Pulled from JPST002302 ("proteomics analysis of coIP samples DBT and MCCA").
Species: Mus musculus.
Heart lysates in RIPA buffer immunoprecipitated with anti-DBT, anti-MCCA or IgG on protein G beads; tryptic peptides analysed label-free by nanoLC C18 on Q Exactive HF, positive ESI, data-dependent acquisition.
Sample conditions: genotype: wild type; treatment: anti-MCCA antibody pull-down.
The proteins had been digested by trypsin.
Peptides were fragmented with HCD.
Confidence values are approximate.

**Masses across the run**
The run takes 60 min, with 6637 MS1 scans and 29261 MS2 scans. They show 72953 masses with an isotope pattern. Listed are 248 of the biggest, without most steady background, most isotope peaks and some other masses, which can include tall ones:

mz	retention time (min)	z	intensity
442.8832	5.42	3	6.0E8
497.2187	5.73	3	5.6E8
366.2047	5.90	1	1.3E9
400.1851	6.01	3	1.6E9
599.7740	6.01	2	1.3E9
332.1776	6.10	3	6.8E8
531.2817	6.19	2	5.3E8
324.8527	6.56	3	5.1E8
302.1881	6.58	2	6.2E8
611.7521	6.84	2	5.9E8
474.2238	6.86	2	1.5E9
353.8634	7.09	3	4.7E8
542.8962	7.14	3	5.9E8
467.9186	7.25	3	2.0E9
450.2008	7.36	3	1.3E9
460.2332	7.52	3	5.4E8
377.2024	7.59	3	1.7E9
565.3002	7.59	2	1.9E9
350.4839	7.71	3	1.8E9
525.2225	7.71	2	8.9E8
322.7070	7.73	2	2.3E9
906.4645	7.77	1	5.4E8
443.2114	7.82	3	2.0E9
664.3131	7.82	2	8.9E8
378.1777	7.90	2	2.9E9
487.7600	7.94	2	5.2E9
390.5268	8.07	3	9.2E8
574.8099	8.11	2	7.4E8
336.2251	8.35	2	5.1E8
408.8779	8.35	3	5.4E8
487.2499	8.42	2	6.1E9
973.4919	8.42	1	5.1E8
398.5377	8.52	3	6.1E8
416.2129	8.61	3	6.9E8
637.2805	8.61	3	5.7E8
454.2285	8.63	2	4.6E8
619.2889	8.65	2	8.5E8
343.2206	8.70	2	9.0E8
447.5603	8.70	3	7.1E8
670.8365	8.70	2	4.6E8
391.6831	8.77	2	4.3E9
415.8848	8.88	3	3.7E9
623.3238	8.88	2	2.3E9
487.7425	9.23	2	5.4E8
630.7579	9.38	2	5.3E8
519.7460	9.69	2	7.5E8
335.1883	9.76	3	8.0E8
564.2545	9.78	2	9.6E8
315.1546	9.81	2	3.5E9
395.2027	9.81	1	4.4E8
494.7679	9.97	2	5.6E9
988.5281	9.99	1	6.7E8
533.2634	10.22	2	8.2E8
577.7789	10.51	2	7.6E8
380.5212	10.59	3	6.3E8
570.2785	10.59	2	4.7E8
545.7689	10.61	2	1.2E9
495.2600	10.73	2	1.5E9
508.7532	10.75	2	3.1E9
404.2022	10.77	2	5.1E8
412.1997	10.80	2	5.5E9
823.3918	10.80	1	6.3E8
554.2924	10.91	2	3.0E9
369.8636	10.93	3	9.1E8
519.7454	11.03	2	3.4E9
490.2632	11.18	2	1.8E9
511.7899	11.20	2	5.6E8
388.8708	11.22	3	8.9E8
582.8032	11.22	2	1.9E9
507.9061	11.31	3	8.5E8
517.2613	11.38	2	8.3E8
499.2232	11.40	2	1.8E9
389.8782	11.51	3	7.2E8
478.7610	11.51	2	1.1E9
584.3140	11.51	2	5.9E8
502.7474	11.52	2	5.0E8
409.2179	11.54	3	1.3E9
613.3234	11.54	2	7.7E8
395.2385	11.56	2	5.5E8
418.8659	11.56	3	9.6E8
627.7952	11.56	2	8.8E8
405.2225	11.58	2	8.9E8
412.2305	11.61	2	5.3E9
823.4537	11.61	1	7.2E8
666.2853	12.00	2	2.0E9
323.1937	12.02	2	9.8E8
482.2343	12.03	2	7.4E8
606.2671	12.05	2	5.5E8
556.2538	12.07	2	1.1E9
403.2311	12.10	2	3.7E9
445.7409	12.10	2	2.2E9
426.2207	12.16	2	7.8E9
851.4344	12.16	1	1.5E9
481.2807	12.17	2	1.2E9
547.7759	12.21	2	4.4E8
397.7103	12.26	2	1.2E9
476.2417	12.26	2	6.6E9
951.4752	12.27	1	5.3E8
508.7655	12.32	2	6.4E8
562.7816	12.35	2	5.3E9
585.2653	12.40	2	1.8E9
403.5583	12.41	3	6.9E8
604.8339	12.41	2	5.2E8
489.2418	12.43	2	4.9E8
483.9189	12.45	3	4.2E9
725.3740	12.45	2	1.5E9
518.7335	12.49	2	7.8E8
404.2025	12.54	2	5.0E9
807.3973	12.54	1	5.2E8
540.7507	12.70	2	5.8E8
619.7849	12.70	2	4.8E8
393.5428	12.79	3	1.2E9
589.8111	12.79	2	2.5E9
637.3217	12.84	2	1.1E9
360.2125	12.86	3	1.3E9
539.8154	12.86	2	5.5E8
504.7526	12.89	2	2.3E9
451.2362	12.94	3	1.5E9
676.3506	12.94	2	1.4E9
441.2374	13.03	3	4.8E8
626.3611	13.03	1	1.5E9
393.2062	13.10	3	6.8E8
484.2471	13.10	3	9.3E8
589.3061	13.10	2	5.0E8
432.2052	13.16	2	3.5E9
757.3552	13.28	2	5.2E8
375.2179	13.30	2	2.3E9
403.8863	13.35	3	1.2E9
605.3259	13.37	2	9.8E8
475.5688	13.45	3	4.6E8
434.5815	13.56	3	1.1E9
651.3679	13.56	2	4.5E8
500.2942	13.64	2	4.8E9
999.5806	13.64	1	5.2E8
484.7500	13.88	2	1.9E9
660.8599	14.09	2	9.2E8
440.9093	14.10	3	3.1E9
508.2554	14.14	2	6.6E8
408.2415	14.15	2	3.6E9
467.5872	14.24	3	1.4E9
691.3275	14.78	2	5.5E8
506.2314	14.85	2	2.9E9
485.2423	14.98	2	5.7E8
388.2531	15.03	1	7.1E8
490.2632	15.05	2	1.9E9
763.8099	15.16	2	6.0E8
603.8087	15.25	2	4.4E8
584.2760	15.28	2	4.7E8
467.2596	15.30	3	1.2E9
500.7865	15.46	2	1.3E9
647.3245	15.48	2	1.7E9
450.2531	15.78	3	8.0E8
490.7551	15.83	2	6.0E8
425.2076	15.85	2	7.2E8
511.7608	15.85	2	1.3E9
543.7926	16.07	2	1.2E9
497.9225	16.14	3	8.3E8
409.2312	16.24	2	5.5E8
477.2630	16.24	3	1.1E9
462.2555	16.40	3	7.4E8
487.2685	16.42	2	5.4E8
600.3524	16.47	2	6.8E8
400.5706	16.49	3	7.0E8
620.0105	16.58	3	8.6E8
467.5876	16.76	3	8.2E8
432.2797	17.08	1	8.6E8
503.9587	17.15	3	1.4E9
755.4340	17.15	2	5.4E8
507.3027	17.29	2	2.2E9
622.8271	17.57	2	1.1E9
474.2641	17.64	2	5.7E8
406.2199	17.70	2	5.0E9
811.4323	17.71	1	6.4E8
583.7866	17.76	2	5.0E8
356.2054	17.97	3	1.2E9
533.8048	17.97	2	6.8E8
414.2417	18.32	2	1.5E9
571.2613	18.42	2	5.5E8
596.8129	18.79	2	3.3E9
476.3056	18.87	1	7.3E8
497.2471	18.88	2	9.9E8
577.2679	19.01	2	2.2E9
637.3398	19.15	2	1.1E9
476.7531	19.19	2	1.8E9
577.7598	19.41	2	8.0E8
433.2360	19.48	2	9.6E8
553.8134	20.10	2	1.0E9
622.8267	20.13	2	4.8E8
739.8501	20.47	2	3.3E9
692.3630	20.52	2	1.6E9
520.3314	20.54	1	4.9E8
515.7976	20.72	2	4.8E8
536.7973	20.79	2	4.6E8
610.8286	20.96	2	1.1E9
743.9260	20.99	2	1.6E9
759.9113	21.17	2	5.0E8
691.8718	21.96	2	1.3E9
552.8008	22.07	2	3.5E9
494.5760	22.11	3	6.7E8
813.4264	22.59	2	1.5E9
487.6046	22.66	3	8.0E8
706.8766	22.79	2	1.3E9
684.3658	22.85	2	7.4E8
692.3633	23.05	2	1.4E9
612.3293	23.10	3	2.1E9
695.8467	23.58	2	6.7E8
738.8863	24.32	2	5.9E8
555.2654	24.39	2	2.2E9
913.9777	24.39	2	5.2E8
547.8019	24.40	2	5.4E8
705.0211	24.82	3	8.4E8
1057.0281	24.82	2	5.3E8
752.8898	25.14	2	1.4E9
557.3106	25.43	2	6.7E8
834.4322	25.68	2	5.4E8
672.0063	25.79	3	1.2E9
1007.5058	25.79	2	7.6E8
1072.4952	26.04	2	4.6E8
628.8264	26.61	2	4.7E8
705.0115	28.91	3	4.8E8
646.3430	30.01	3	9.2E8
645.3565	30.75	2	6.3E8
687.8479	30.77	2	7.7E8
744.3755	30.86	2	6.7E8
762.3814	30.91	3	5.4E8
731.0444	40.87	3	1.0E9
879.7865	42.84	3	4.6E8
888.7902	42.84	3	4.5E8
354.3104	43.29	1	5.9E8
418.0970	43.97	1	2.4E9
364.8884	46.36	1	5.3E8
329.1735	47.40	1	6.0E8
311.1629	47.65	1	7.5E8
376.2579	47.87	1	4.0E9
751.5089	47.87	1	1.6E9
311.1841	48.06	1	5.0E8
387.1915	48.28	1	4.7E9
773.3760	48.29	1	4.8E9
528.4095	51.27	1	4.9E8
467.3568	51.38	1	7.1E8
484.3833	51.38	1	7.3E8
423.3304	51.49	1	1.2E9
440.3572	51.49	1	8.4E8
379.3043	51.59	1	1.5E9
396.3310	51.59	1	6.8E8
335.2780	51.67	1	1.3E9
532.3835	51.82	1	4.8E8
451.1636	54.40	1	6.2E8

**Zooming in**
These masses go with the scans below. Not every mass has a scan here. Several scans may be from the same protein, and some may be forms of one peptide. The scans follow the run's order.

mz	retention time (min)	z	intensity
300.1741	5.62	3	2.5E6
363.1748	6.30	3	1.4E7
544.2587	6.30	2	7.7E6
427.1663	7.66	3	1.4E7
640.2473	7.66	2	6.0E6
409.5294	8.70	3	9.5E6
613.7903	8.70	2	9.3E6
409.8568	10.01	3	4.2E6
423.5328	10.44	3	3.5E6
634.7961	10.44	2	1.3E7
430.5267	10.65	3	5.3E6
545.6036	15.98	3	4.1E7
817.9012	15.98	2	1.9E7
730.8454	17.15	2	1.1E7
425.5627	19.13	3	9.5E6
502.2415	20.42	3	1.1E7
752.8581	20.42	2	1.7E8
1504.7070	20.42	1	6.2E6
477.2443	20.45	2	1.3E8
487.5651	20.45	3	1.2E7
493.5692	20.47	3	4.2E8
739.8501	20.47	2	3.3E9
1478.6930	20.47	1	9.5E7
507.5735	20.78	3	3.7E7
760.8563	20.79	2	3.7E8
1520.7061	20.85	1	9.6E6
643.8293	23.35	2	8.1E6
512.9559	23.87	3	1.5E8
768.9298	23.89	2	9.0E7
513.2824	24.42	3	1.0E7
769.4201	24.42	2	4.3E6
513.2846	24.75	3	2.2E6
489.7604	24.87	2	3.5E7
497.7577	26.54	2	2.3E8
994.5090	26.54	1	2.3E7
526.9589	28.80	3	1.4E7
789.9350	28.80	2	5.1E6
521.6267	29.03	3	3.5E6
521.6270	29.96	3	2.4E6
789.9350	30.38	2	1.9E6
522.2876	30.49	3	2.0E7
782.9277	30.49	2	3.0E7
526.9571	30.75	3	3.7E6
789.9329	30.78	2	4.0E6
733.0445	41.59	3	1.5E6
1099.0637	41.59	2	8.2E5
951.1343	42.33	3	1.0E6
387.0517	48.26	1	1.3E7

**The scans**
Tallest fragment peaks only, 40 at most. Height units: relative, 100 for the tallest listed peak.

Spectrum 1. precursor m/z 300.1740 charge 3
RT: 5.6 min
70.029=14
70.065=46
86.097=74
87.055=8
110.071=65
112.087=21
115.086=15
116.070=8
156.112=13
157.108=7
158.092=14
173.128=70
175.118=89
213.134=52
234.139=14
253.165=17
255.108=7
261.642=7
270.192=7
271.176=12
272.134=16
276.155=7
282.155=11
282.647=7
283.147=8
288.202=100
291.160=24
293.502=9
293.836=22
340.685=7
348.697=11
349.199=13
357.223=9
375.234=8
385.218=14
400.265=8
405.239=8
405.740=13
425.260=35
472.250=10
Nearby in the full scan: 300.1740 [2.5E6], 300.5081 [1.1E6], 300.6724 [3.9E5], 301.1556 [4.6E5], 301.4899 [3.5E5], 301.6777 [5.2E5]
Peak identities:
- 175.12: y1
- 288.20: y2
- 425.26: y3
- 213.13: y3^2+
- 405.24: y6^2+
- 472.25: b4
- 157.11: y1-18
- 158.09: y1-17
- 270.19: y2-18
- 271.18: y2-17
- 293.50: prec-18^3+
- 385.22: int DLR
- 86.10: imm. L/I
- 110.07: imm. H
- 112.09: imm. R-17
- 293.84: prec-18^3+ isotope
- 405.74: y6^2+ isotope
Putative peptide: SDLRHLR as its M+2 isotope 0.60; or SDRLHLR as its M+2 isotope 0.25
The order of two neighbouring residues is in doubt.

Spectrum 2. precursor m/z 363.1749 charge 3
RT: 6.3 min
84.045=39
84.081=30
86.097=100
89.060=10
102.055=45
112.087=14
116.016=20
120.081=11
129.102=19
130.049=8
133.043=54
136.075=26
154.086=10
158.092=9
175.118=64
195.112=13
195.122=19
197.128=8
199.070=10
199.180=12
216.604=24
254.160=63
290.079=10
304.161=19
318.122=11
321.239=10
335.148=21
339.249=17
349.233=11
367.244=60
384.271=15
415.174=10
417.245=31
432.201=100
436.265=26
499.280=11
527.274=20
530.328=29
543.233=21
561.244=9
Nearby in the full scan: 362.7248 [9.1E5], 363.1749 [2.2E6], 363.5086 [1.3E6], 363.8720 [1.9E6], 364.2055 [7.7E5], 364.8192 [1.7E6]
Peak identities:
- 175.12: y1
- 335.15: y2
- 432.20: y3
- 216.60: y3^2+
- 561.24: y4
- 254.16: b2
- 367.24: b3
- 527.27: b4
- 158.09: y1-17
- 318.12: y2-17
- 415.17: y3-17
- 543.23: y4-18
- 349.23: b3-18
- 339.25: a3
- 499.28: a4
- 290.08: int C(+57.02)E
- 84.05: imm. E-18
- 86.10: imm. L/I
- 102.06: imm. E
- 112.09: imm. R-17
- 133.04: imm. C(cam)
Putative peptide: RPIC(+57.02)EPC(+57.02)R 0.99

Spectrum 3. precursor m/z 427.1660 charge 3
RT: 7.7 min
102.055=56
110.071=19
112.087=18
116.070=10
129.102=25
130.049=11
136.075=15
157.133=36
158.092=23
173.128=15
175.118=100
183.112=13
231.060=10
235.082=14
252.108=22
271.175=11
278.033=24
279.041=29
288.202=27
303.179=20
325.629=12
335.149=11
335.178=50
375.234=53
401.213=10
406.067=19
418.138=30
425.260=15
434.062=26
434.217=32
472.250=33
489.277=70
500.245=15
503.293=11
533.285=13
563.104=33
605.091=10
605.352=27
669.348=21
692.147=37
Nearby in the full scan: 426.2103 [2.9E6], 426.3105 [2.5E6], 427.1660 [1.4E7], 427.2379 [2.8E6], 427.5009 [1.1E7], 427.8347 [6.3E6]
Peak identities:
- 175.12: y1
- 288.20: y2
- 375.23: y3
- 489.28: y4
- 252.11: b2
- 434.06: b3
- 563.10: b4
- 692.15: b5
- 158.09: y1-17
- 271.18: y2-17
- 472.25: y4-17
- 235.08: b2-17
- 406.07: a3
- 102.06: imm. E
- 110.07: imm. H
- 112.09: imm. R-17
Putative peptide: NHEEEVNSLR, carrying an iron(III) ion in place of three protons (+52.911 Da) at an undetermined site 0.90

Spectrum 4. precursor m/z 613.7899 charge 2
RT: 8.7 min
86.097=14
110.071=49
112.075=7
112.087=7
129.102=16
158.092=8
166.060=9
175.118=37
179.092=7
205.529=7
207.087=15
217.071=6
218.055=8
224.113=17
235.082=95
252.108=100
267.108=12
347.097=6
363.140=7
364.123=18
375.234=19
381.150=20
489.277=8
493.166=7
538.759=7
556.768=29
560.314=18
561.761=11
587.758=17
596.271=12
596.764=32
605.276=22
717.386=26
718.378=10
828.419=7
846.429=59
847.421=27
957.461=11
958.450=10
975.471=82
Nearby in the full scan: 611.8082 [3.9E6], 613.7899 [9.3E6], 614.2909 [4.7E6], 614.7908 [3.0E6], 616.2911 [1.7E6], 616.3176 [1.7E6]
Relative to scan 3, this peptide measures about 52.91 Da lighter. Recurring here: scan 3's b2, y1, y3 and y4. Moved by the same mass: that scan's b3 to 381.15.
Peak identities:
- 175.12: y1
- 375.23: y3
- 489.28: y4
- 717.39: y6
- 846.43: y7
- 975.47: y8
- 556.77: y9^2+
- 252.11: b2
- 381.15: b3
- 158.09: y1-17
- 828.42: y7-18
- 957.46: y8-18
- 958.45: y8-17
- 235.08: b2-17
- 363.14: b3-18
- 364.12: b3-17
- 493.17: b4-17
- 224.11: a2
- 605.28: prec-17^2+
- 267.11: int HE
- 86.10: imm. L/I
- 110.07: imm. H
- 112.09: imm. R-17
Putative peptide: NHEEEVNSLR 0.99

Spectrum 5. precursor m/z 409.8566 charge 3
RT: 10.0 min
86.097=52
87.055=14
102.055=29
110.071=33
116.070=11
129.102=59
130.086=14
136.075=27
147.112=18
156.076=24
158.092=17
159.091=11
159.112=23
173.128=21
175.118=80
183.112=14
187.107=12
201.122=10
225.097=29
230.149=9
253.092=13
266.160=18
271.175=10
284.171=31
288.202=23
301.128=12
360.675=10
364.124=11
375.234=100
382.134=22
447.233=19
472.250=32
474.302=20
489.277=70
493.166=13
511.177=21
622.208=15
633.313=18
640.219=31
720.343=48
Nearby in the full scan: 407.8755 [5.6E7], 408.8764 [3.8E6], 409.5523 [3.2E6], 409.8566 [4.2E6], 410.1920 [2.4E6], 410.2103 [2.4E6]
Compared with scan 4, this peptide measures about 0.98 Da heavier. Shared peaks include scan 4's y1, y3 and y4. Moved by the same mass: that scan's b2 to 253.09, b3 to 382.13.
Peak identities:
- 175.12: y1
- 288.20: y2
- 375.23: y3
- 489.28: y4
- 253.09: b2
- 382.13: b3
- 511.18: b4
- 640.22: b5
- 158.09: y1-17
- 271.18: y2-17
- 472.25: y4-17
- 364.12: b3-18
- 493.17: b4-18
- 622.21: b5-18
- 225.10: a2
- 173.13: int SL-28
- 183.11: int SL-18
- 201.12: int SL
- 86.10: imm. L/I
- 87.06: imm. N
- 102.06: imm. E
- 110.07: imm. H
Putative peptide: N(+0.98)HEEEVNSLR 0.99

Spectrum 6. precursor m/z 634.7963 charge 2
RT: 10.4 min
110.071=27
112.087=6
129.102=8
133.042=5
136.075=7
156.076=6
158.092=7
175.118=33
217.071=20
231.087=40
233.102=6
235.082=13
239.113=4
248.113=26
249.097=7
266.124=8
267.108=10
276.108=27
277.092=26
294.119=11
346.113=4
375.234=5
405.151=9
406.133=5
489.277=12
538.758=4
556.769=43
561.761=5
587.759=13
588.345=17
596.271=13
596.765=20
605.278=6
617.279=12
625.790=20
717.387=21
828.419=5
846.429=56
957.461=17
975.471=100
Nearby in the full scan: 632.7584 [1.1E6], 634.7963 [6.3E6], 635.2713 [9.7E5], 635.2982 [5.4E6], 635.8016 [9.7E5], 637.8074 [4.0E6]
Against scan 4, this peptide measures about 42.01 Da heavier. Shared peaks include that scan's y1, y3, y4, y6, y7, y8 and y9^2+. Shifted by that mass: that scan's b2 to 294.12.
Peak identities:
- 175.12: y1
- 375.23: y3
- 489.28: y4
- 588.35: y5
- 717.39: y6
- 846.43: y7
- 975.47: y8
- 556.77: y9^2+
- 294.12: b2
- 158.09: y1-17
- 828.42: y7-18
- 957.46: y8-18
- 276.11: b2-18
- 277.09: b2-17
- 405.15: b3-18
- 406.13: b3-17
- 266.12: a2
- 625.79: prec-18^2+
- 239.11: int HE-28
- 249.10: int HE-18
- 267.11: int HE
- 110.07: imm. H
- 112.09: imm. R-17
Putative peptide: (+42.01)-NHEEEVNSLR 0.90

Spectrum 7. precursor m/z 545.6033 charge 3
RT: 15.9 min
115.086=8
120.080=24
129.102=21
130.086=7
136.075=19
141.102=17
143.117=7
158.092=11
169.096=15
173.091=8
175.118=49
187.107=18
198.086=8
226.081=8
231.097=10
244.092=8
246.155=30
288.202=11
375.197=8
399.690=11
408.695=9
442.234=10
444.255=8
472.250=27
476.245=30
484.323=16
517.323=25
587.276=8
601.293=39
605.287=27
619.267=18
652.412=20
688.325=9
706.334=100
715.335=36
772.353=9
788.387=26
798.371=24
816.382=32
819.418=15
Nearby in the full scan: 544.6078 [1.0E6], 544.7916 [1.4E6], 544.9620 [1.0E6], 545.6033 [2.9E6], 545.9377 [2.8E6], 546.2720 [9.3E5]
Peak identities:
- 175.12: y1
- 246.16: y2
- 375.20: y3
- 476.25: y4
- 605.29: y5
- 706.33: y6
- 819.42: y7
- 472.25: b4
- 601.29: b5
- 715.34: b6
- 816.38: b7
- 408.70: b7^2+
- 158.09: y1-17
- 587.28: y5-18
- 688.33: y6-18
- 798.37: b7-18
- 399.69: b7-18^2+
- 444.26: a4
- 788.39: a7
- 226.08: int EN-18
- 231.10: int TE
- 244.09: int EN
Putative peptide: RDSLENTLTETEAR 0.99

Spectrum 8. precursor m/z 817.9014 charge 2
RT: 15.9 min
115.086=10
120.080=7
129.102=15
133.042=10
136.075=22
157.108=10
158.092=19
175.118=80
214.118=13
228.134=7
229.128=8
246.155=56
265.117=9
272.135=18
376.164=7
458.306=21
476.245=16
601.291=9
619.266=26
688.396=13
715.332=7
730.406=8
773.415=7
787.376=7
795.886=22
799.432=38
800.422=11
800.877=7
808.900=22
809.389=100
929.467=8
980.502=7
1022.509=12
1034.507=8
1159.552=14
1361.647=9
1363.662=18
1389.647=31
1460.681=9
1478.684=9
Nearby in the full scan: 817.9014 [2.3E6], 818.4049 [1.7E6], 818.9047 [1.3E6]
Same neutral mass as scan 7, at another charge and at about the same time. Shared peaks include scan 7's b5, b6, y1, y2 and y4.
Peak identities:
- 175.12: y1
- 246.16: y2
- 476.25: y4
- 1034.51: y9
- 1363.66: y12
- 1478.68: y13
- 272.14: b2
- 601.29: b5
- 715.33: b6
- 929.47: b8
- 1159.55: b10
- 1389.65: b12
- 1460.68: b13
- 157.11: y1-18
- 158.09: y1-17
- 229.13: y2-17
- 1361.65: a12
- 808.90: prec-18^2+
- 809.39: prec-17^2+
Putative peptide: RDSLENTLTETEAR 0.99

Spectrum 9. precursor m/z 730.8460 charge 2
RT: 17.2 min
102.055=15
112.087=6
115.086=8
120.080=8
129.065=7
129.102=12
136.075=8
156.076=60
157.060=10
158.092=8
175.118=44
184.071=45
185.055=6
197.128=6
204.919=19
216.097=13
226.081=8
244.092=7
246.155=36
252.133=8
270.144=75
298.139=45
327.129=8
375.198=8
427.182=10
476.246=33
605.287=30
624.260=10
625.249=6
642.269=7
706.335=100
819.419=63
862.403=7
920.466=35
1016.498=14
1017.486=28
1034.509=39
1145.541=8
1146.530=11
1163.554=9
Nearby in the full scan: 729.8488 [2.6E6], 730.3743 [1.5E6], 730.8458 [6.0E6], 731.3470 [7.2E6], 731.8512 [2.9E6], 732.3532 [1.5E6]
Peak identities:
- 175.12: y1
- 246.16: y2
- 375.20: y3
- 476.25: y4
- 605.29: y5
- 706.34: y6
- 819.42: y7
- 920.47: y8
- 1034.51: y9
- 1163.55: y10
- 185.06: b2
- 298.14: b3
- 427.18: b4
- 642.27: b6
- 158.09: y1-17
- 1016.50: y9-18
- 1017.49: y9-17
- 1145.54: y10-18
- 1146.53: y10-17
- 624.26: b6-18
- 625.25: b6-17
- 157.06: a2
- 270.14: a3
- 216.10: int NT
- 226.08: int EN-18
- 244.09: int EN
- 102.06: imm. E
- 112.09: imm. R-17
Putative peptide: D(-18.01)SLENTLTETEAR 0.50; or DS(-18.01)LENTLTETEAR 0.35
Localization is not certain.

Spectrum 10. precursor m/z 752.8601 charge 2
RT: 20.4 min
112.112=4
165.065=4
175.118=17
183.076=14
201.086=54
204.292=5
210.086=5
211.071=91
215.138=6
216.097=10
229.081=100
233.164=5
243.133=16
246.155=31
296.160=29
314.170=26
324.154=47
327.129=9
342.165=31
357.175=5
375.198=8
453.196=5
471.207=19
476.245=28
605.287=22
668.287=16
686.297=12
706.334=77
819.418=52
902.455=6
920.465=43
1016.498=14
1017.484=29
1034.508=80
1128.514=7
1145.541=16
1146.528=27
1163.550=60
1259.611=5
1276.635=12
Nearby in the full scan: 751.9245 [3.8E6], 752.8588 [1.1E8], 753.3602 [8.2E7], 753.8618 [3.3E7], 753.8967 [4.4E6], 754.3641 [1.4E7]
Compared with scan 7, the neutral mass is about 130.08 Da lighter. Shared peaks include scan 7's y1, y2, y3, y4, y5, y6 and y7. Shifted by that mass: that scan's b4 to 342.17 (b3 here), b5 to 471.21 (b4 here), b7 to 686.30 (b6 here).
Peak identities:
- 175.12: y1
- 246.16: y2
- 375.20: y3
- 476.25: y4
- 605.29: y5
- 706.33: y6
- 819.42: y7
- 920.47: y8
- 1034.51: y9
- 1163.55: y10
- 1276.64: y11
- 229.08: b2
- 342.17: b3
- 471.21: b4
- 686.30: b6
- 902.46: y8-18
- 1016.50: y9-18
- 1017.48: y9-17
- 1145.54: y10-18
- 1146.53: y10-17
- 1259.61: y11-17
- 211.07: b2-18
- 324.15: b3-18
- 453.20: b4-18
- 668.29: b6-18
- 201.09: a2
- 314.17: a3
- 215.14: int TL
- 216.10: int NT
- 243.13: int LE
- 357.18: int LEN
Putative peptide: (+26.02)-DSLENTLTETEAR 0.85

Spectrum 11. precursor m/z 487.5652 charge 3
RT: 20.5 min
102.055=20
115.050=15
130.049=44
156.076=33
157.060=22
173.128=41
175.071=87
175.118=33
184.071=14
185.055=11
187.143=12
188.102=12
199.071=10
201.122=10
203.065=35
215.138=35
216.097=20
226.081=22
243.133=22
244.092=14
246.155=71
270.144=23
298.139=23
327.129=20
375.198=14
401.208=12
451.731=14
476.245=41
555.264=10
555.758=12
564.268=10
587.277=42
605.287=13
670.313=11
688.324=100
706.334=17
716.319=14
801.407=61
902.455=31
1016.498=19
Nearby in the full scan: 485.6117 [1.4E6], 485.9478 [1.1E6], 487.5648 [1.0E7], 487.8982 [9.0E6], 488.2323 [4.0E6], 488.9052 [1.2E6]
Peak identities: nothing assigned
Putative peptide: no peptide assigned

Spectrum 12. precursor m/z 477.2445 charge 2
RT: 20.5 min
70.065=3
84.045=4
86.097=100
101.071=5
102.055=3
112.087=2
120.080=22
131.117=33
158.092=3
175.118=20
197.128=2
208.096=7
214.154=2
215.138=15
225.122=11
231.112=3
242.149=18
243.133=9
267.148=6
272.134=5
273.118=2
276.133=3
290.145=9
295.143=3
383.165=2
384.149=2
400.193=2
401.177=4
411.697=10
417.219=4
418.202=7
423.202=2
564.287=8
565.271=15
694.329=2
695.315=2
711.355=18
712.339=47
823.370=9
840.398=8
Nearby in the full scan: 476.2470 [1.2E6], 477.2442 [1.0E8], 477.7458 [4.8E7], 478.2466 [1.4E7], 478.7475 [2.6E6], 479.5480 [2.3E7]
Peak identities:
- 175.12: y1
- 290.15: y2
- 418.20: y3
- 565.27: y4
- 712.34: y5
- 840.40: y6
- 242.15: b2
- 158.09: y1-17
- 272.13: y2-18
- 273.12: y2-17
- 400.19: y3-18
- 401.18: y3-17
- 695.32: y5-17
- 823.37: y6-17
- 225.12: b2-17
- 214.15: a2
- 267.15: int FF-28
- 276.13: int QF
- 295.14: int FF
- 423.20: int QFF
- 84.05: imm. Q-17
- 86.10: imm. L/I
- 101.07: imm. Q
- 112.09: imm. R-17
- 120.08: imm. F
Putative peptide: LQFFQN(+0.98)R 0.98

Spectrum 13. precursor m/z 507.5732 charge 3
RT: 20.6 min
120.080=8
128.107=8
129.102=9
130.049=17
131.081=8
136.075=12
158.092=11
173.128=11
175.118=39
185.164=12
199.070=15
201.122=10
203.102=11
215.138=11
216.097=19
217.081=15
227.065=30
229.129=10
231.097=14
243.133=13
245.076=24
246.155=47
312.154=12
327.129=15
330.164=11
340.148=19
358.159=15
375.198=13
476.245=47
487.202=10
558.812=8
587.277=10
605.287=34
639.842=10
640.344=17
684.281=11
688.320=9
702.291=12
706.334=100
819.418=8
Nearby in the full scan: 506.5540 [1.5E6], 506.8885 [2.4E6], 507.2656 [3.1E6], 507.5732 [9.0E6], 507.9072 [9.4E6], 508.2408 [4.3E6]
Relative to scan 10, this peptide measures about 15.99 Da heavier. Shared peaks include that scan's y1, y2, y3, y4, y5, y6 and y7. Shifted by that mass: scan 10's b2 to 245.08, b3 to 358.16, b4 to 487.20, b6 to 702.29.
Peak identities:
- 175.12: y1
- 246.16: y2
- 375.20: y3
- 476.25: y4
- 605.29: y5
- 706.33: y6
- 819.42: y7
- 245.08: b2
- 358.16: b3
- 487.20: b4
- 702.29: b6
- 158.09: y1-17
- 229.13: y2-17
- 587.28: y5-18
- 688.32: y6-18
- 227.07: b2-18
- 340.15: b3-18
- 684.28: b6-18
- 130.05: a1
- 217.08: a2
- 330.16: a3
- 173.13: int SL-28
- 201.12: int SL
- 203.10: int TE-28
- 215.14: int TL
- 216.10: int NT
- 231.10: int TE
- 243.13: int LE
Putative peptide: (+42.01)-DSLENTLTETEAR 0.90

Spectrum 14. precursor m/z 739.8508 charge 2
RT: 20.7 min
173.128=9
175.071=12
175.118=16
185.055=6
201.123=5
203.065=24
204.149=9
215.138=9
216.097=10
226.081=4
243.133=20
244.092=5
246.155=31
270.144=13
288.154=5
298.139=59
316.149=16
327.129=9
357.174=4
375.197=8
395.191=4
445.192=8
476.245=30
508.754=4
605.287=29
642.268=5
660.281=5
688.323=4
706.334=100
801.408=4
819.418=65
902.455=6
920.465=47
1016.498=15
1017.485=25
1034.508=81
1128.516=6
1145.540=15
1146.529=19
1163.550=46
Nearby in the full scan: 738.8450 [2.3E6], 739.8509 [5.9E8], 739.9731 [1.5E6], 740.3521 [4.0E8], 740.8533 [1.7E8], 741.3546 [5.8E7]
Against scan 10, the neutral mass is about 26.02 Da lighter. Recurring here: scan 10's y3, y4, y5, y6, y7, y8, y9 and y10. Shifted by that mass: scan 10's b2 to 203.07, b3 to 316.15, b4 to 445.19, b6 to 660.28.
Peak identities:
- 175.12: y1
- 246.16: y2
- 375.20: y3
- 476.25: y4
- 605.29: y5
- 706.33: y6
- 819.42: y7
- 920.47: y8
- 1034.51: y9
- 1163.55: y10
- 203.07: b2
- 316.15: b3
- 445.19: b4
- 660.28: b6
- 688.32: y6-18
- 801.41: y7-18
- 902.46: y8-18
- 1016.50: y9-18
- 1017.49: y9-17
- 508.75: y9-18^2+
- 1145.54: y10-18
- 1146.53: y10-17
- 185.06: b2-18
- 298.14: b3-18
- 642.27: b6-18
- 175.07: a2
- 288.15: a3
- 173.13: int SL-28
- 201.12: int SL
- 215.14: int TL
- 216.10: int NT
- 226.08: int EN-18
- 243.13: int LE
- 244.09: int EN
- 357.17: int LEN
Putative peptide: DSLENTLTETEAR 0.99

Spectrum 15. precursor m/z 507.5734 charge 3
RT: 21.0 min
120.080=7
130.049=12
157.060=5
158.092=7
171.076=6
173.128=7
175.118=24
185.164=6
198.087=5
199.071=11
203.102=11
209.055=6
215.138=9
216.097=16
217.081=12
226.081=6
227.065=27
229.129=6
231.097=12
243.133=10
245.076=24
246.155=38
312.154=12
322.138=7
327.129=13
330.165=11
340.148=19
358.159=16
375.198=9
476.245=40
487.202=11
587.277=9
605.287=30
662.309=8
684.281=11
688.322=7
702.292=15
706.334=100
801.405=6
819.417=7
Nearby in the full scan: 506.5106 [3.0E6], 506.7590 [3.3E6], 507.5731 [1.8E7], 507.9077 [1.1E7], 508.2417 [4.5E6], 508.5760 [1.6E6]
Same precursor as scan 13 and at about the same time. Shared peaks include scan 13's b6, y1, y2, y3, y4, y5, y6 and y7.
Peak identities:
- 175.12: y1
- 246.16: y2
- 375.20: y3
- 476.25: y4
- 605.29: y5
- 706.33: y6
- 819.42: y7
- 245.08: b2
- 358.16: b3
- 487.20: b4
- 702.29: b6
- 158.09: y1-17
- 229.13: y2-17
- 587.28: y5-18
- 688.32: y6-18
- 801.41: y7-18
- 227.07: b2-18
- 340.15: b3-18
- 684.28: b6-18
- 130.05: a1
- 217.08: a2
- 330.17: a3
- 198.09: int NT-18
- 203.10: int TE-28
- 215.14: int TL
- 216.10: int NT
- 231.10: int TE
- 243.13: int LE
Putative peptide: (+42.01)-DSLENTLTETEAR 0.90

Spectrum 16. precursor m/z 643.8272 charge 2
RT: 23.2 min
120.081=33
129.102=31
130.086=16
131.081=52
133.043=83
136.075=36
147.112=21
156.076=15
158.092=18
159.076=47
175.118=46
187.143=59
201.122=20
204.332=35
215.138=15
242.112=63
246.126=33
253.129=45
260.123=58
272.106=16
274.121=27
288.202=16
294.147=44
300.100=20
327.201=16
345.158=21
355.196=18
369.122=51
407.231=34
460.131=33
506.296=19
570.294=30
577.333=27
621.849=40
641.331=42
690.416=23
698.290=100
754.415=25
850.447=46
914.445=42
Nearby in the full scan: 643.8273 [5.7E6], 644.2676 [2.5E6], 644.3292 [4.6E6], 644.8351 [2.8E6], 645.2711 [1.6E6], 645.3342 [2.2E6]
Peak identities:
- 147.11: y1
- 294.15: y2
- 407.23: y3
- 570.29: y4
- 641.33: y5
- 754.42: y6
- 914.45: y7
- 159.08: b2
- 260.12: b3
- 129.10: y1-18
- 130.09: y1-17
- 506.30: y4-64
- 577.33: y5-64
- 690.42: y6-64
- 850.45: y7-64
- 242.11: b3-18
- 355.20: b4-18
- 131.08: a2
- 345.16: int C(+57.02)IA
- 133.04: imm. C(cam)
- 136.08: imm. Y
Putative peptide: SATLC(+57.02)IAYLM(+15.99)K 0.95

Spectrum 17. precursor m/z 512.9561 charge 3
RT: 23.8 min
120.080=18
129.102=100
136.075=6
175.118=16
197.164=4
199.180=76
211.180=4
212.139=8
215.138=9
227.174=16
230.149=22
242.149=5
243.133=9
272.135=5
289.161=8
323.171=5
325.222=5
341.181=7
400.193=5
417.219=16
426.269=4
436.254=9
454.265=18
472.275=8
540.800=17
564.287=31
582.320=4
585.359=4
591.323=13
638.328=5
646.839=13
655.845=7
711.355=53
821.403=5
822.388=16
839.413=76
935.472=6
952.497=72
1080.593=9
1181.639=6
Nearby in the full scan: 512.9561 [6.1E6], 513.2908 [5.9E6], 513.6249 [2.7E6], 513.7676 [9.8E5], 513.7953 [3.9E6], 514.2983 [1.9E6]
Peak identities:
- 175.12: y1
- 289.16: y2
- 417.22: y3
- 564.29: y4
- 711.36: y5
- 839.41: y6
- 952.50: y7
- 1080.59: y8
- 540.80: y8^2+
- 1181.64: y9
- 591.32: y9^2+
- 655.85: y10^2+
- 227.17: b2
- 585.36: b5
- 272.14: y2-17
- 400.19: y3-17
- 822.39: y6-17
- 935.47: y7-17
- 582.32: y9-18^2+
- 646.84: y10-18^2+
- 199.18: a2
- 212.14: int TK-18
- 215.14: int LE-28
- 230.15: int TK
- 242.15: int LQ
- 243.13: int LE
- 472.28: int LETK
- 120.08: imm. F
Putative peptide: LLETKLQFFQNR 0.99

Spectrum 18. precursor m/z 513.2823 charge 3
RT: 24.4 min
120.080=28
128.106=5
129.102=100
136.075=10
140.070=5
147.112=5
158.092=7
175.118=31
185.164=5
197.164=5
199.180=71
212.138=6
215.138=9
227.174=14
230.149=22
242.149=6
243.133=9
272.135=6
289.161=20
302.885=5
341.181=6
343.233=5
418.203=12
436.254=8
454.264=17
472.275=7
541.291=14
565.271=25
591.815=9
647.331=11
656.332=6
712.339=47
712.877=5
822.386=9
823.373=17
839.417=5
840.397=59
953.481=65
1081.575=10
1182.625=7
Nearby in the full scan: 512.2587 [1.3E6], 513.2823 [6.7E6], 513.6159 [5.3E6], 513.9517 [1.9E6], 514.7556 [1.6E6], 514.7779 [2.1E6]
Compared with scan 17, the neutral mass is about 0.98 Da heavier. Shared peaks include scan 17's b2, y1 and y2. Moved by the same mass: scan 17's y3 to 418.20, y4 to 565.27, y5 to 712.34, y6 to 840.40, y7 to 953.48.
Peak identities:
- 175.12: y1
- 289.16: y2
- 418.20: y3
- 565.27: y4
- 712.34: y5
- 840.40: y6
- 953.48: y7
- 1081.58: y8
- 541.29: y8^2+
- 1182.63: y9
- 591.82: y9^2+
- 656.33: y10^2+
- 712.88: y11^2+
- 227.17: b2
- 158.09: y1-17
- 272.14: y2-17
- 823.37: y6-17
- 647.33: y10-18^2+
- 199.18: a2
- 212.14: int TK-18
- 215.14: int LE-28
- 230.15: int TK
- 242.15: int LQ
- 243.13: int LE
- 343.23: int TKL
- 472.28: int LETK
- 120.08: imm. F
Putative peptide: LLETKLQFFQ(+0.98)NR 0.98

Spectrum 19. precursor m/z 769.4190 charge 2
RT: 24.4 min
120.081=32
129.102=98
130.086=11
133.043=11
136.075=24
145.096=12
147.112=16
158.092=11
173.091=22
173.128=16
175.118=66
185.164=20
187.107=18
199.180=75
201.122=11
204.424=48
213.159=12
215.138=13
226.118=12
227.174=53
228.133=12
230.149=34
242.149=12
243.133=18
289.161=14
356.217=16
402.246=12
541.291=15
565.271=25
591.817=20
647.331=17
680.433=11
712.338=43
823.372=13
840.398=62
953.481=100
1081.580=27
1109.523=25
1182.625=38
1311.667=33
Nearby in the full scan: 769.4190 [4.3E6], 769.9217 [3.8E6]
The same neutral mass as scan 18, at another charge and at about the same time. Shared peaks include that scan's y4, y5, y6, y7, y8, y8^2+, y9 and y9^2+.
Peak identities:
- 175.12: y1
- 289.16: y2
- 565.27: y4
- 712.34: y5
- 840.40: y6
- 953.48: y7
- 1081.58: y8
- 541.29: y8^2+
- 1182.63: y9
- 591.82: y9^2+
- 1311.67: y10
- 227.17: b2
- 356.22: b3
- 158.09: y1-17
- 823.37: y6-17
- 647.33: y10-18^2+
- 680.43: b6-18
- 199.18: a2
- 215.14: int LE-28
- 230.15: int TK
- 242.15: int LQ
- 243.13: int LE
- 120.08: imm. F
Putative peptide: LLETKLQFFQ(+0.98)NR 0.80; or LLETKLQFFQN(+0.98)R 0.15
Localization is not certain.

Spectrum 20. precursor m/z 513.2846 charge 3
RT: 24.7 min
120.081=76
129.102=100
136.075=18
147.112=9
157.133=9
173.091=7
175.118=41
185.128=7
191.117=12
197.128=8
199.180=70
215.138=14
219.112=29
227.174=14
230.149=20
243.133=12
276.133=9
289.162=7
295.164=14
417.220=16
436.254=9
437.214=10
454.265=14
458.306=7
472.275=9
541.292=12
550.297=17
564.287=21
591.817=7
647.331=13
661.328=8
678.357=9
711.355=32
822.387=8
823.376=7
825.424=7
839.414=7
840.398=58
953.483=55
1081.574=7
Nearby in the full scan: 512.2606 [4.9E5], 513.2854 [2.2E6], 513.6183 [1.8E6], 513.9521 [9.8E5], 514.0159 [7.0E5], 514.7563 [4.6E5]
The same precursor as scan 18 and at about the same time. A modification may sit on another residue here, which would move the fragments between the two sites. Shared peaks include that scan's b2, y1, y2, y6, y7, y8, y8^2+ and y9^2+.
Peak identities:
- 175.12: y1
- 289.16: y2
- 417.22: y3
- 564.29: y4
- 711.36: y5
- 840.40: y6
- 953.48: y7
- 1081.57: y8
- 541.29: y8^2+
- 591.82: y9^2+
- 227.17: b2
- 823.38: y6-17
- 647.33: y10-18^2+
- 199.18: a2
- 215.14: int LE-28
- 230.15: int TK
- 243.13: int LE
- 276.13: int FQ
- 472.28: int LETK
- 120.08: imm. F
Putative peptide: LLETKLQ(+0.98)FFQNR 0.99

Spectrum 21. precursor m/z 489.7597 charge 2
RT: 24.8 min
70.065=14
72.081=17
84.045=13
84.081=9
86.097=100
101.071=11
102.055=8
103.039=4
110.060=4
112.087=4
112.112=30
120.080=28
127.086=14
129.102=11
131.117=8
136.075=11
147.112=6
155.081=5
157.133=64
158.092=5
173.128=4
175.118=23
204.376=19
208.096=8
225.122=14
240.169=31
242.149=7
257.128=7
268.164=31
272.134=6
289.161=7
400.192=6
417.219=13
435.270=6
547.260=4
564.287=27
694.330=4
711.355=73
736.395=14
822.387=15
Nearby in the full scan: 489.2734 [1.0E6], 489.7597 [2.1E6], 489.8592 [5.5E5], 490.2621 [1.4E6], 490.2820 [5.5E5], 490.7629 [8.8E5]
Compared with scan 17, the neutral mass is about 558.34 Da lighter. Shared peaks include that scan's y1, y2, y3, y4 and y5.
Peak identities:
- 175.12: y1
- 289.16: y2
- 417.22: y3
- 564.29: y4
- 711.36: y5
- 268.16: b2
- 158.09: y1-17
- 272.13: y2-17
- 400.19: y3-17
- 547.26: y4-17
- 694.33: y5-17
- 822.39: y6-17
- 112.11: a1
- 240.17: a2
- 84.05: imm. Q-17
- 86.10: imm. L/I
- 101.07: imm. Q
- 112.09: imm. R-17
- 120.08: imm. F
Putative peptide: (+26.02)-LQFFQNR 0.90

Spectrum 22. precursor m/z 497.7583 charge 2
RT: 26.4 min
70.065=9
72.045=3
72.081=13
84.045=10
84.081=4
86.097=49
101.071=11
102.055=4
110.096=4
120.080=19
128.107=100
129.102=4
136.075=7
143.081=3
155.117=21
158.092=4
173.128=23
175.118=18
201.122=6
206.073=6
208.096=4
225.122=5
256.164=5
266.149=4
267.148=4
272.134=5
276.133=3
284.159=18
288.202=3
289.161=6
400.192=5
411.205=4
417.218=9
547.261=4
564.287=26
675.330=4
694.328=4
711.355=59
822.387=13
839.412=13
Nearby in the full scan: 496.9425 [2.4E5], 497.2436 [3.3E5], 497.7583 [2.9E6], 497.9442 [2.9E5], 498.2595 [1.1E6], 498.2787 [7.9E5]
Relative to scan 21, this peptide measures about 16.00 Da heavier. The peaks in common include scan 21's y1, y2, y3, y4 and y5. Shifted by that mass: scan 21's b2 to 284.16.
Peak identities:
- 175.12: y1
- 289.16: y2
- 417.22: y3
- 564.29: y4
- 711.36: y5
- 839.41: y6
- 284.16: b2
- 158.09: y1-17
- 272.13: y2-17
- 400.19: y3-17
- 547.26: y4-17
- 694.33: y5-17
- 822.39: y6-17
- 266.15: b2-18
- 128.11: a1
- 256.16: a2
- 276.13: int QF
- 84.05: imm. Q-17
- 86.10: imm. L/I
- 101.07: imm. Q
- 120.08: imm. F
Putative peptide: (+42.01)-LQFFQNR 0.85

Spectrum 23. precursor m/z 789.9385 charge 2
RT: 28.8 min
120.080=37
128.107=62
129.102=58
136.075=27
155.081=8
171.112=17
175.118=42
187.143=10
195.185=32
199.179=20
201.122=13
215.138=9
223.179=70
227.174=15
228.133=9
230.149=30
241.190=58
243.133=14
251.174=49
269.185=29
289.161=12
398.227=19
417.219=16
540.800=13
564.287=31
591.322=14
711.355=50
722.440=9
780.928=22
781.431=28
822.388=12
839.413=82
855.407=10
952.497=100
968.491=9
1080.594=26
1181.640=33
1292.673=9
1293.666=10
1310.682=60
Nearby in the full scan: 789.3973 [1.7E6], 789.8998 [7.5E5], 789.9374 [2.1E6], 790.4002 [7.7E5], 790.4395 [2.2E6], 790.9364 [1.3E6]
Against scan 17, the neutral mass is about 42.02 Da heavier. Recurring here: that scan's y4, y5, y6, y7, y8, y8^2+, y9 and y9^2+. Shifted by that mass: scan 17's b2 to 269.19.
Peak identities:
- 175.12: y1
- 289.16: y2
- 417.22: y3
- 564.29: y4
- 711.36: y5
- 839.41: y6
- 952.50: y7
- 1080.59: y8
- 540.80: y8^2+
- 1181.64: y9
- 591.32: y9^2+
- 1310.68: y10
- 269.19: b2
- 398.23: b3
- 822.39: y6-17
- 1292.67: y10-18
- 1293.67: y10-17
- 251.17: b2-18
- 722.44: b6-18
- 128.11: a1
- 241.19: a2
- 780.93: prec-18^2+
- 215.14: int LE-28
- 230.15: int TK
- 243.13: int LE
- 120.08: imm. F
- 781.43: prec-18^2+ isotope
Putative peptide: (+42.01)-LLETKLQFFQNR 0.85

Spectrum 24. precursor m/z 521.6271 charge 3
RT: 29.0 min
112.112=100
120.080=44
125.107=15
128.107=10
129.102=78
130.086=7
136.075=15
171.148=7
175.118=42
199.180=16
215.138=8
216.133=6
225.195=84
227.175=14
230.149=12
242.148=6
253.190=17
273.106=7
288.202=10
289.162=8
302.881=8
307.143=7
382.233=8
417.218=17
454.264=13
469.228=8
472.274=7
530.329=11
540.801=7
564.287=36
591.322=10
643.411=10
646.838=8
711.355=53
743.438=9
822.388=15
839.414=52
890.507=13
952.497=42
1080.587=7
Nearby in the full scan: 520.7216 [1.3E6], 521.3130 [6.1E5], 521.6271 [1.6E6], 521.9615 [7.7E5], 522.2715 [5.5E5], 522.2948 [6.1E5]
Against scan 17, this peptide measures about 26.01 Da heavier. The peaks in common include that scan's y3, y4, y5, y6, y7, y8, y8^2+ and y9^2+. Shifted by that mass: scan 17's b2 to 253.19.
Peak identities:
- 175.12: y1
- 289.16: y2
- 417.22: y3
- 564.29: y4
- 711.36: y5
- 839.41: y6
- 952.50: y7
- 1080.59: y8
- 540.80: y8^2+
- 591.32: y9^2+
- 253.19: b2
- 382.23: b3
- 822.39: y6-17
- 646.84: y10-18^2+
- 112.11: a1
- 225.20: a2
- 230.15: int TK
- 242.15: int LQ
- 472.27: int LETK
- 120.08: imm. F
Putative peptide: (+26.02)-LLETKLQFFQNR 0.85

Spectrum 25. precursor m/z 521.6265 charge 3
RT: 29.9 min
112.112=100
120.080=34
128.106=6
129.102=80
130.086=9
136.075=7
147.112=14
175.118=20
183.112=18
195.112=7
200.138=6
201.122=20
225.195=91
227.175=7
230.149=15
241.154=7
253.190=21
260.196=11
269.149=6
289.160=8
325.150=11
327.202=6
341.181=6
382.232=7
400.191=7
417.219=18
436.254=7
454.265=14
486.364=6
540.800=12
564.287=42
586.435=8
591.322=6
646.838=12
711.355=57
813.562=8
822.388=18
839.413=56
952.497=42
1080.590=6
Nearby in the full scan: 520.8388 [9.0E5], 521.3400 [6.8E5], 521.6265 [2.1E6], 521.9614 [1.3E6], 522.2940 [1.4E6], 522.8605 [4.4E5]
The same precursor as scan 24. The peaks in common include that scan's y3, y4, y5, y6, y7, y8, y8^2+ and y9^2+.
Peak identities:
- 175.12: y1
- 289.16: y2
- 417.22: y3
- 564.29: y4
- 711.36: y5
- 839.41: y6
- 952.50: y7
- 1080.59: y8
- 540.80: y8^2+
- 591.32: y9^2+
- 253.19: b2
- 382.23: b3
- 400.19: y3-17
- 822.39: y6-17
- 646.84: y10-18^2+
- 112.11: a1
- 225.20: a2
- 230.15: int TK
- 120.08: imm. F
Putative peptide: (+26.02)-LLETKLQFFQNR 0.85

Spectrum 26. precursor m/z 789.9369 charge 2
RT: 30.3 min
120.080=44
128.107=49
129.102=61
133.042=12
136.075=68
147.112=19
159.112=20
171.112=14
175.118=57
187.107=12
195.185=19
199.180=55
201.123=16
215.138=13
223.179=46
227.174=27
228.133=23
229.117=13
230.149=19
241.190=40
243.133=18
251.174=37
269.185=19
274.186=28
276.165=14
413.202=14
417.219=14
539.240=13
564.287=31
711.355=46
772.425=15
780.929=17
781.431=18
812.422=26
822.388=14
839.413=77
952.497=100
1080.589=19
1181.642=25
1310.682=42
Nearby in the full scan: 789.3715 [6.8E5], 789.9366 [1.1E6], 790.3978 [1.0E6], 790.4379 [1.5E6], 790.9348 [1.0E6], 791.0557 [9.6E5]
Same precursor as scan 23, but 2 min later. Recurring here: scan 23's y3, y4, y5, y6, y7, y8, y9 and y10.
Peak identities:
- 175.12: y1
- 417.22: y3
- 564.29: y4
- 711.36: y5
- 839.41: y6
- 952.50: y7
- 1080.59: y8
- 1181.64: y9
- 1310.68: y10
- 269.19: b2
- 822.39: y6-17
- 251.17: b2-18
- 128.11: a1
- 241.19: a2
- 780.93: prec-18^2+
- 215.14: int LE-28
- 230.15: int TK
- 243.13: int LE
- 120.08: imm. F
- 781.43: prec-18^2+ isotope
Putative peptide: (+42.01)-LLETKLQFFQNR 0.80

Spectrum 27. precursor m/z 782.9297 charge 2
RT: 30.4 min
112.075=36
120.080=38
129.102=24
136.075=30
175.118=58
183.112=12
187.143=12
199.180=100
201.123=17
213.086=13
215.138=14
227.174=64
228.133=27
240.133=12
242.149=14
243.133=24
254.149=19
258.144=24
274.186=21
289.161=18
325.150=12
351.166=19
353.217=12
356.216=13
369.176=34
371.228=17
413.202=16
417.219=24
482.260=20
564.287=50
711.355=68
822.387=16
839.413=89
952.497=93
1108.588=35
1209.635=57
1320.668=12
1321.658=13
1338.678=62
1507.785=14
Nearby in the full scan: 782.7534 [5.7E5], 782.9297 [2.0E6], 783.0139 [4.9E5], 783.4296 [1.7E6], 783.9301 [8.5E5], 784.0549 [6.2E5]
Compared with scan 17, the neutral mass is about 28.00 Da heavier. Shared peaks include that scan's b2, y1, y2, y3, y4, y5, y6 and y7. Shifted by that mass: that scan's y8 to 1108.59, y9 to 1209.64.
Peak identities:
- 175.12: y1
- 289.16: y2
- 417.22: y3
- 564.29: y4
- 711.36: y5
- 839.41: y6
- 952.50: y7
- 1108.59: y8
- 1209.64: y9
- 1338.68: y10
- 227.17: b2
- 356.22: b3
- 822.39: y6-17
- 1320.67: y10-18
- 1321.66: y10-17
- 199.18: a2
- 215.14: int LE-28
- 240.13: int TK(+27.99)-18
- 242.15: int LQ
- 243.13: int LE
- 258.14: int TK(+27.99)
- 353.22: int TK(+27.99)L-18
- 371.23: int TK(+27.99)L
- 120.08: imm. F
Putative peptide: LLETK(+27.99)LQFFQNR 0.90

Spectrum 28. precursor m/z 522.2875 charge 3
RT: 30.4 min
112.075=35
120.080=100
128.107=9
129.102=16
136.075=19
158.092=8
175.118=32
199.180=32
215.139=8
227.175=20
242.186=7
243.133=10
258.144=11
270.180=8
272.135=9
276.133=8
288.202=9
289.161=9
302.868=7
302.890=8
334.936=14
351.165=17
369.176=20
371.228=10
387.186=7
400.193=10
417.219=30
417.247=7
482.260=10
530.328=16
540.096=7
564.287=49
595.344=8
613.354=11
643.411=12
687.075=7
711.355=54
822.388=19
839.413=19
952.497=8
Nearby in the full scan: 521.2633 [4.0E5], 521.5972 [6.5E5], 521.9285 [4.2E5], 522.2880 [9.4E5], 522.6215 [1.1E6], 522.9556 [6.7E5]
Same neutral mass as scan 27, in a different charge state and at about the same time. The peaks in common include scan 27's b2, y1, y2, y3, y4, y5, y6 and y7.
Peak identities:
- 175.12: y1
- 289.16: y2
- 417.22: y3
- 564.29: y4
- 711.36: y5
- 839.41: y6
- 952.50: y7
- 227.18: b2
- 613.35: b5
- 158.09: y1-17
- 272.14: y2-17
- 400.19: y3-17
- 822.39: y6-17
- 595.34: b5-18
- 199.18: a2
- 215.14: int LE-28
- 242.19: int K(+27.99)L-28
- 243.13: int LE
- 258.14: int TK(+27.99)
- 270.18: int K(+27.99)L
- 276.13: int QF
- 369.18: int ETK(+27.99)-18
- 371.23: int TK(+27.99)L
- 387.19: int ETK(+27.99)
- 120.08: imm. F
Putative peptide: LLETK(+27.99)LQFFQNR 0.90

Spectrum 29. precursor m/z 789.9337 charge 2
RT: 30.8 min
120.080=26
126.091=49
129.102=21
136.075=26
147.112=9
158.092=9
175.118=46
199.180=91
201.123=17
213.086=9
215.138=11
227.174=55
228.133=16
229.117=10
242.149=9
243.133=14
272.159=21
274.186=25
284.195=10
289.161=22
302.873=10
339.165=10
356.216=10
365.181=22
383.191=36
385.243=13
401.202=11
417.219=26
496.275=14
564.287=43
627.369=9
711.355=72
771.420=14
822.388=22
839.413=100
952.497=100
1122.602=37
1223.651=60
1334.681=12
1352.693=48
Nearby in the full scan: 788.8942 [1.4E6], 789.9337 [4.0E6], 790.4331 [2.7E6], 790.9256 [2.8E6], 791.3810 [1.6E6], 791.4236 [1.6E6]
The same precursor as scan 23, but 2 min later. A modification may sit on another residue here, which would move the fragments between the two sites. Shared peaks include that scan's y1, y2, y3, y4, y5, y6 and y7.
Peak identities:
- 175.12: y1
- 289.16: y2
- 417.22: y3
- 564.29: y4
- 711.36: y5
- 839.41: y6
- 952.50: y7
- 1122.60: y8
- 1223.65: y9
- 1352.69: y10
- 227.17: b2
- 356.22: b3
- 627.37: b5
- 158.09: y1-17
- 822.39: y6-17
- 1334.68: y10-18
- 199.18: a2
- 215.14: int LE-28
- 242.15: int LQ
- 243.13: int LE
- 272.16: int TK(+42.01)
- 284.20: int K(+42.01)L
- 383.19: int ETK(+42.01)-18
- 385.24: int TK(+42.01)L
- 401.20: int ETK(+42.01)
- 120.08: imm. F
- 126.09: imm. K(ac)-17
Putative peptide: LLETK(+42.01)LQFFQNR 0.90

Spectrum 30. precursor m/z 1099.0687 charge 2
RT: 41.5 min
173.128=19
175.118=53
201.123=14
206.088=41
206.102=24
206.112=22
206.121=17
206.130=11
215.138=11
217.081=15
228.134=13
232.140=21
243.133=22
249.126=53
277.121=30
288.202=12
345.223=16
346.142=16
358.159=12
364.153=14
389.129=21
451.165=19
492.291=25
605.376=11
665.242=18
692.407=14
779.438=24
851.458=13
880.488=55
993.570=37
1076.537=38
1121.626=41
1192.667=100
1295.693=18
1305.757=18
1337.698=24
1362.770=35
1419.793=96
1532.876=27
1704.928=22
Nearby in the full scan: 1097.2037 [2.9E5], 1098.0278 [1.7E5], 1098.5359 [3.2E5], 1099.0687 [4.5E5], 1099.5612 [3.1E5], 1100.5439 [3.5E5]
Peak identities:
- 175.12: y1
- 232.14: y2
- 345.22: y3
- 492.29: y4
- 605.38: y5
- 692.41: y6
- 779.44: y7
- 880.49: y8
- 993.57: y9
- 1121.63: y10
- 1192.67: y11
- 1305.76: y12
- 1362.77: y13
- 1419.79: y14
- 1532.88: y15
- 1704.93: y17
- 277.12: b2
- 364.15: b3
- 665.24: b6
- 346.14: b3-18
- 249.13: a2
- 173.13: int IS-28
- 201.12: int IS
- 215.14: int IT
- 217.08: int SE
- 228.13: int IGG
- 389.13: int SEGD
Putative peptide: M(+31.99)ISEGDIGGIAQITSSLFLGR 0.85

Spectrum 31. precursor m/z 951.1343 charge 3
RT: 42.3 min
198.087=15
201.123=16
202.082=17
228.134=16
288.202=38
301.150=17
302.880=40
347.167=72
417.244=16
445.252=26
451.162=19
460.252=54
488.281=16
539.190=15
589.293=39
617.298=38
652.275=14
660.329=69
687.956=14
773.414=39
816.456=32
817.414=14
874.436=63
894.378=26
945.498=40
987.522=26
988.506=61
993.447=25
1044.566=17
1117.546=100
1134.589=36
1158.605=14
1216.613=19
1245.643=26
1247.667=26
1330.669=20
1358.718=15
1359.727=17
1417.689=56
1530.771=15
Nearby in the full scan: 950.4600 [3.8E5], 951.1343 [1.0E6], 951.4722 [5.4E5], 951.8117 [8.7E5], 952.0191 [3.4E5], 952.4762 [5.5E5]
Peak identities:
- 347.17: y3
- 460.25: y4
- 589.29: y5
- 660.33: y6
- 773.41: y7
- 988.51: y9
- 1117.55: y10
- 1216.61: y11
- 1330.67: y12
- 1417.69: y13
- 1530.77: y14
- 539.19: b4
- 652.28: b5
- 894.38: b7
- 993.45: b8
- 201.12: int SL
- 202.08: int SN
- 228.13: int LN
- 301.15: int SNV
Putative peptide: YSC(+57.02)QLNQVQSLISNVESQLAEIRGD 0.99

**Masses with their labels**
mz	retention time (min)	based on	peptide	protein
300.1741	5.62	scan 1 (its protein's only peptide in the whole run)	SDLRHLR as its M+2 isotope (uncertain)	Rab11b (or a close relative), if the peptide is right (rests on one peptide)
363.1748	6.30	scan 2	RPIC(+57.02)EPC(+57.02)R	-
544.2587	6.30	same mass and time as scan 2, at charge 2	RPIC(+57.02)EPC(+57.02)R	-
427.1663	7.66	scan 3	NHEEEVNSLR + an iron(III) ion in place of three protons (+52.911 Da) (site open)	-
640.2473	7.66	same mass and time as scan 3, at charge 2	NHEEEVNSLR and an iron(III) ion in place of three protons (+52.911 Da), position not fixed by the fragments	-
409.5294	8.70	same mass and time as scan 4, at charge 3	NHEEEVNSLR	-
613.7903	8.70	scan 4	NHEEEVNSLR	-
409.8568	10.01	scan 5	N(+0.98)HEEEVNSLR	-
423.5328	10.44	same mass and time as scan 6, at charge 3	(+42.01)-NHEEEVNSLR	-
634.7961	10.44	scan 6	(+42.01)-NHEEEVNSLR	-
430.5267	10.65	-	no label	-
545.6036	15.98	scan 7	RDSLENTLTETEAR	-
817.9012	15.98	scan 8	RDSLENTLTETEAR	-
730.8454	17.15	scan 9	D(-18.01)SLENTLTETEAR (site uncertain)	-
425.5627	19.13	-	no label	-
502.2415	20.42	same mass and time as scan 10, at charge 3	(+26.02)-DSLENTLTETEAR	-
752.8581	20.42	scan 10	(+26.02)-DSLENTLTETEAR	-
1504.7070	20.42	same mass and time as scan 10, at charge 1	(+26.02)-DSLENTLTETEAR	-
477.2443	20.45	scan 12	LQFFQN(+0.98)R	-
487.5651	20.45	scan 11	no label	-
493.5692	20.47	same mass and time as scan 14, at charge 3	DSLENTLTETEAR	-
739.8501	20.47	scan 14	DSLENTLTETEAR	-
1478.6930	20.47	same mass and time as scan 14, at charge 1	DSLENTLTETEAR	-
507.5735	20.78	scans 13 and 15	(+42.01)-DSLENTLTETEAR	-
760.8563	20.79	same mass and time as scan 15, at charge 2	(+42.01)-DSLENTLTETEAR	-
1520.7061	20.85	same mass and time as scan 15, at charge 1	(+42.01)-DSLENTLTETEAR	-
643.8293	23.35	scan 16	SATLC(+57.02)IAYLM(+15.99)K	Dusp14 (or a close relative)
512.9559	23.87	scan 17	LLETKLQFFQNR	-
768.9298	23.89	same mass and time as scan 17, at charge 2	LLETKLQFFQNR	-
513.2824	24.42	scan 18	LLETKLQFFQ(+0.98)NR	-
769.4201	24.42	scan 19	LLETKLQFFQ(+0.98)NR (site uncertain)	-
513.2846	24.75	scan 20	LLETKLQ(+0.98)FFQNR	-
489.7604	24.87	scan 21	(+26.02)-LQFFQNR	-
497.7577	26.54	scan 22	(+42.01)-LQFFQNR	-
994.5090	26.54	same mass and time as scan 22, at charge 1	(+42.01)-LQFFQNR	-
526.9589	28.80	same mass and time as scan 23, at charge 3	(+42.01)-LLETKLQFFQNR	-
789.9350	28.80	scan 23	(+42.01)-LLETKLQFFQNR	-
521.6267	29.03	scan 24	(+26.02)-LLETKLQFFQNR	-
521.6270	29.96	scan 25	(+26.02)-LLETKLQFFQNR	-
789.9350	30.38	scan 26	(+42.01)-LLETKLQFFQNR (uncertain)	-
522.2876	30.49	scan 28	LLETK(+27.99)LQFFQNR	-
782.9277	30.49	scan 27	LLETK(+27.99)LQFFQNR	-
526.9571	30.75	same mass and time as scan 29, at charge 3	LLETK(+42.01)LQFFQNR	-
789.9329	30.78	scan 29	LLETK(+42.01)LQFFQNR	-
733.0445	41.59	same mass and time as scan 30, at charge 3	M(+31.99)ISEGDIGGIAQITSSLFLGR	Dusp14
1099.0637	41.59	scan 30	M(+31.99)ISEGDIGGIAQITSSLFLGR	Dusp14
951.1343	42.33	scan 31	YSC(+57.02)QLNQVQSLISNVESQLAEIRGD	-
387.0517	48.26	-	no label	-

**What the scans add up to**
- Scans 16 and 30: 2 peptides of Dual specificity protein phosphatase 14 (Dusp14, Q9JLY7). These scans cover residues 18-38 and 118-128 of its 198 residues. 1 of the peptides could also come from a close relative.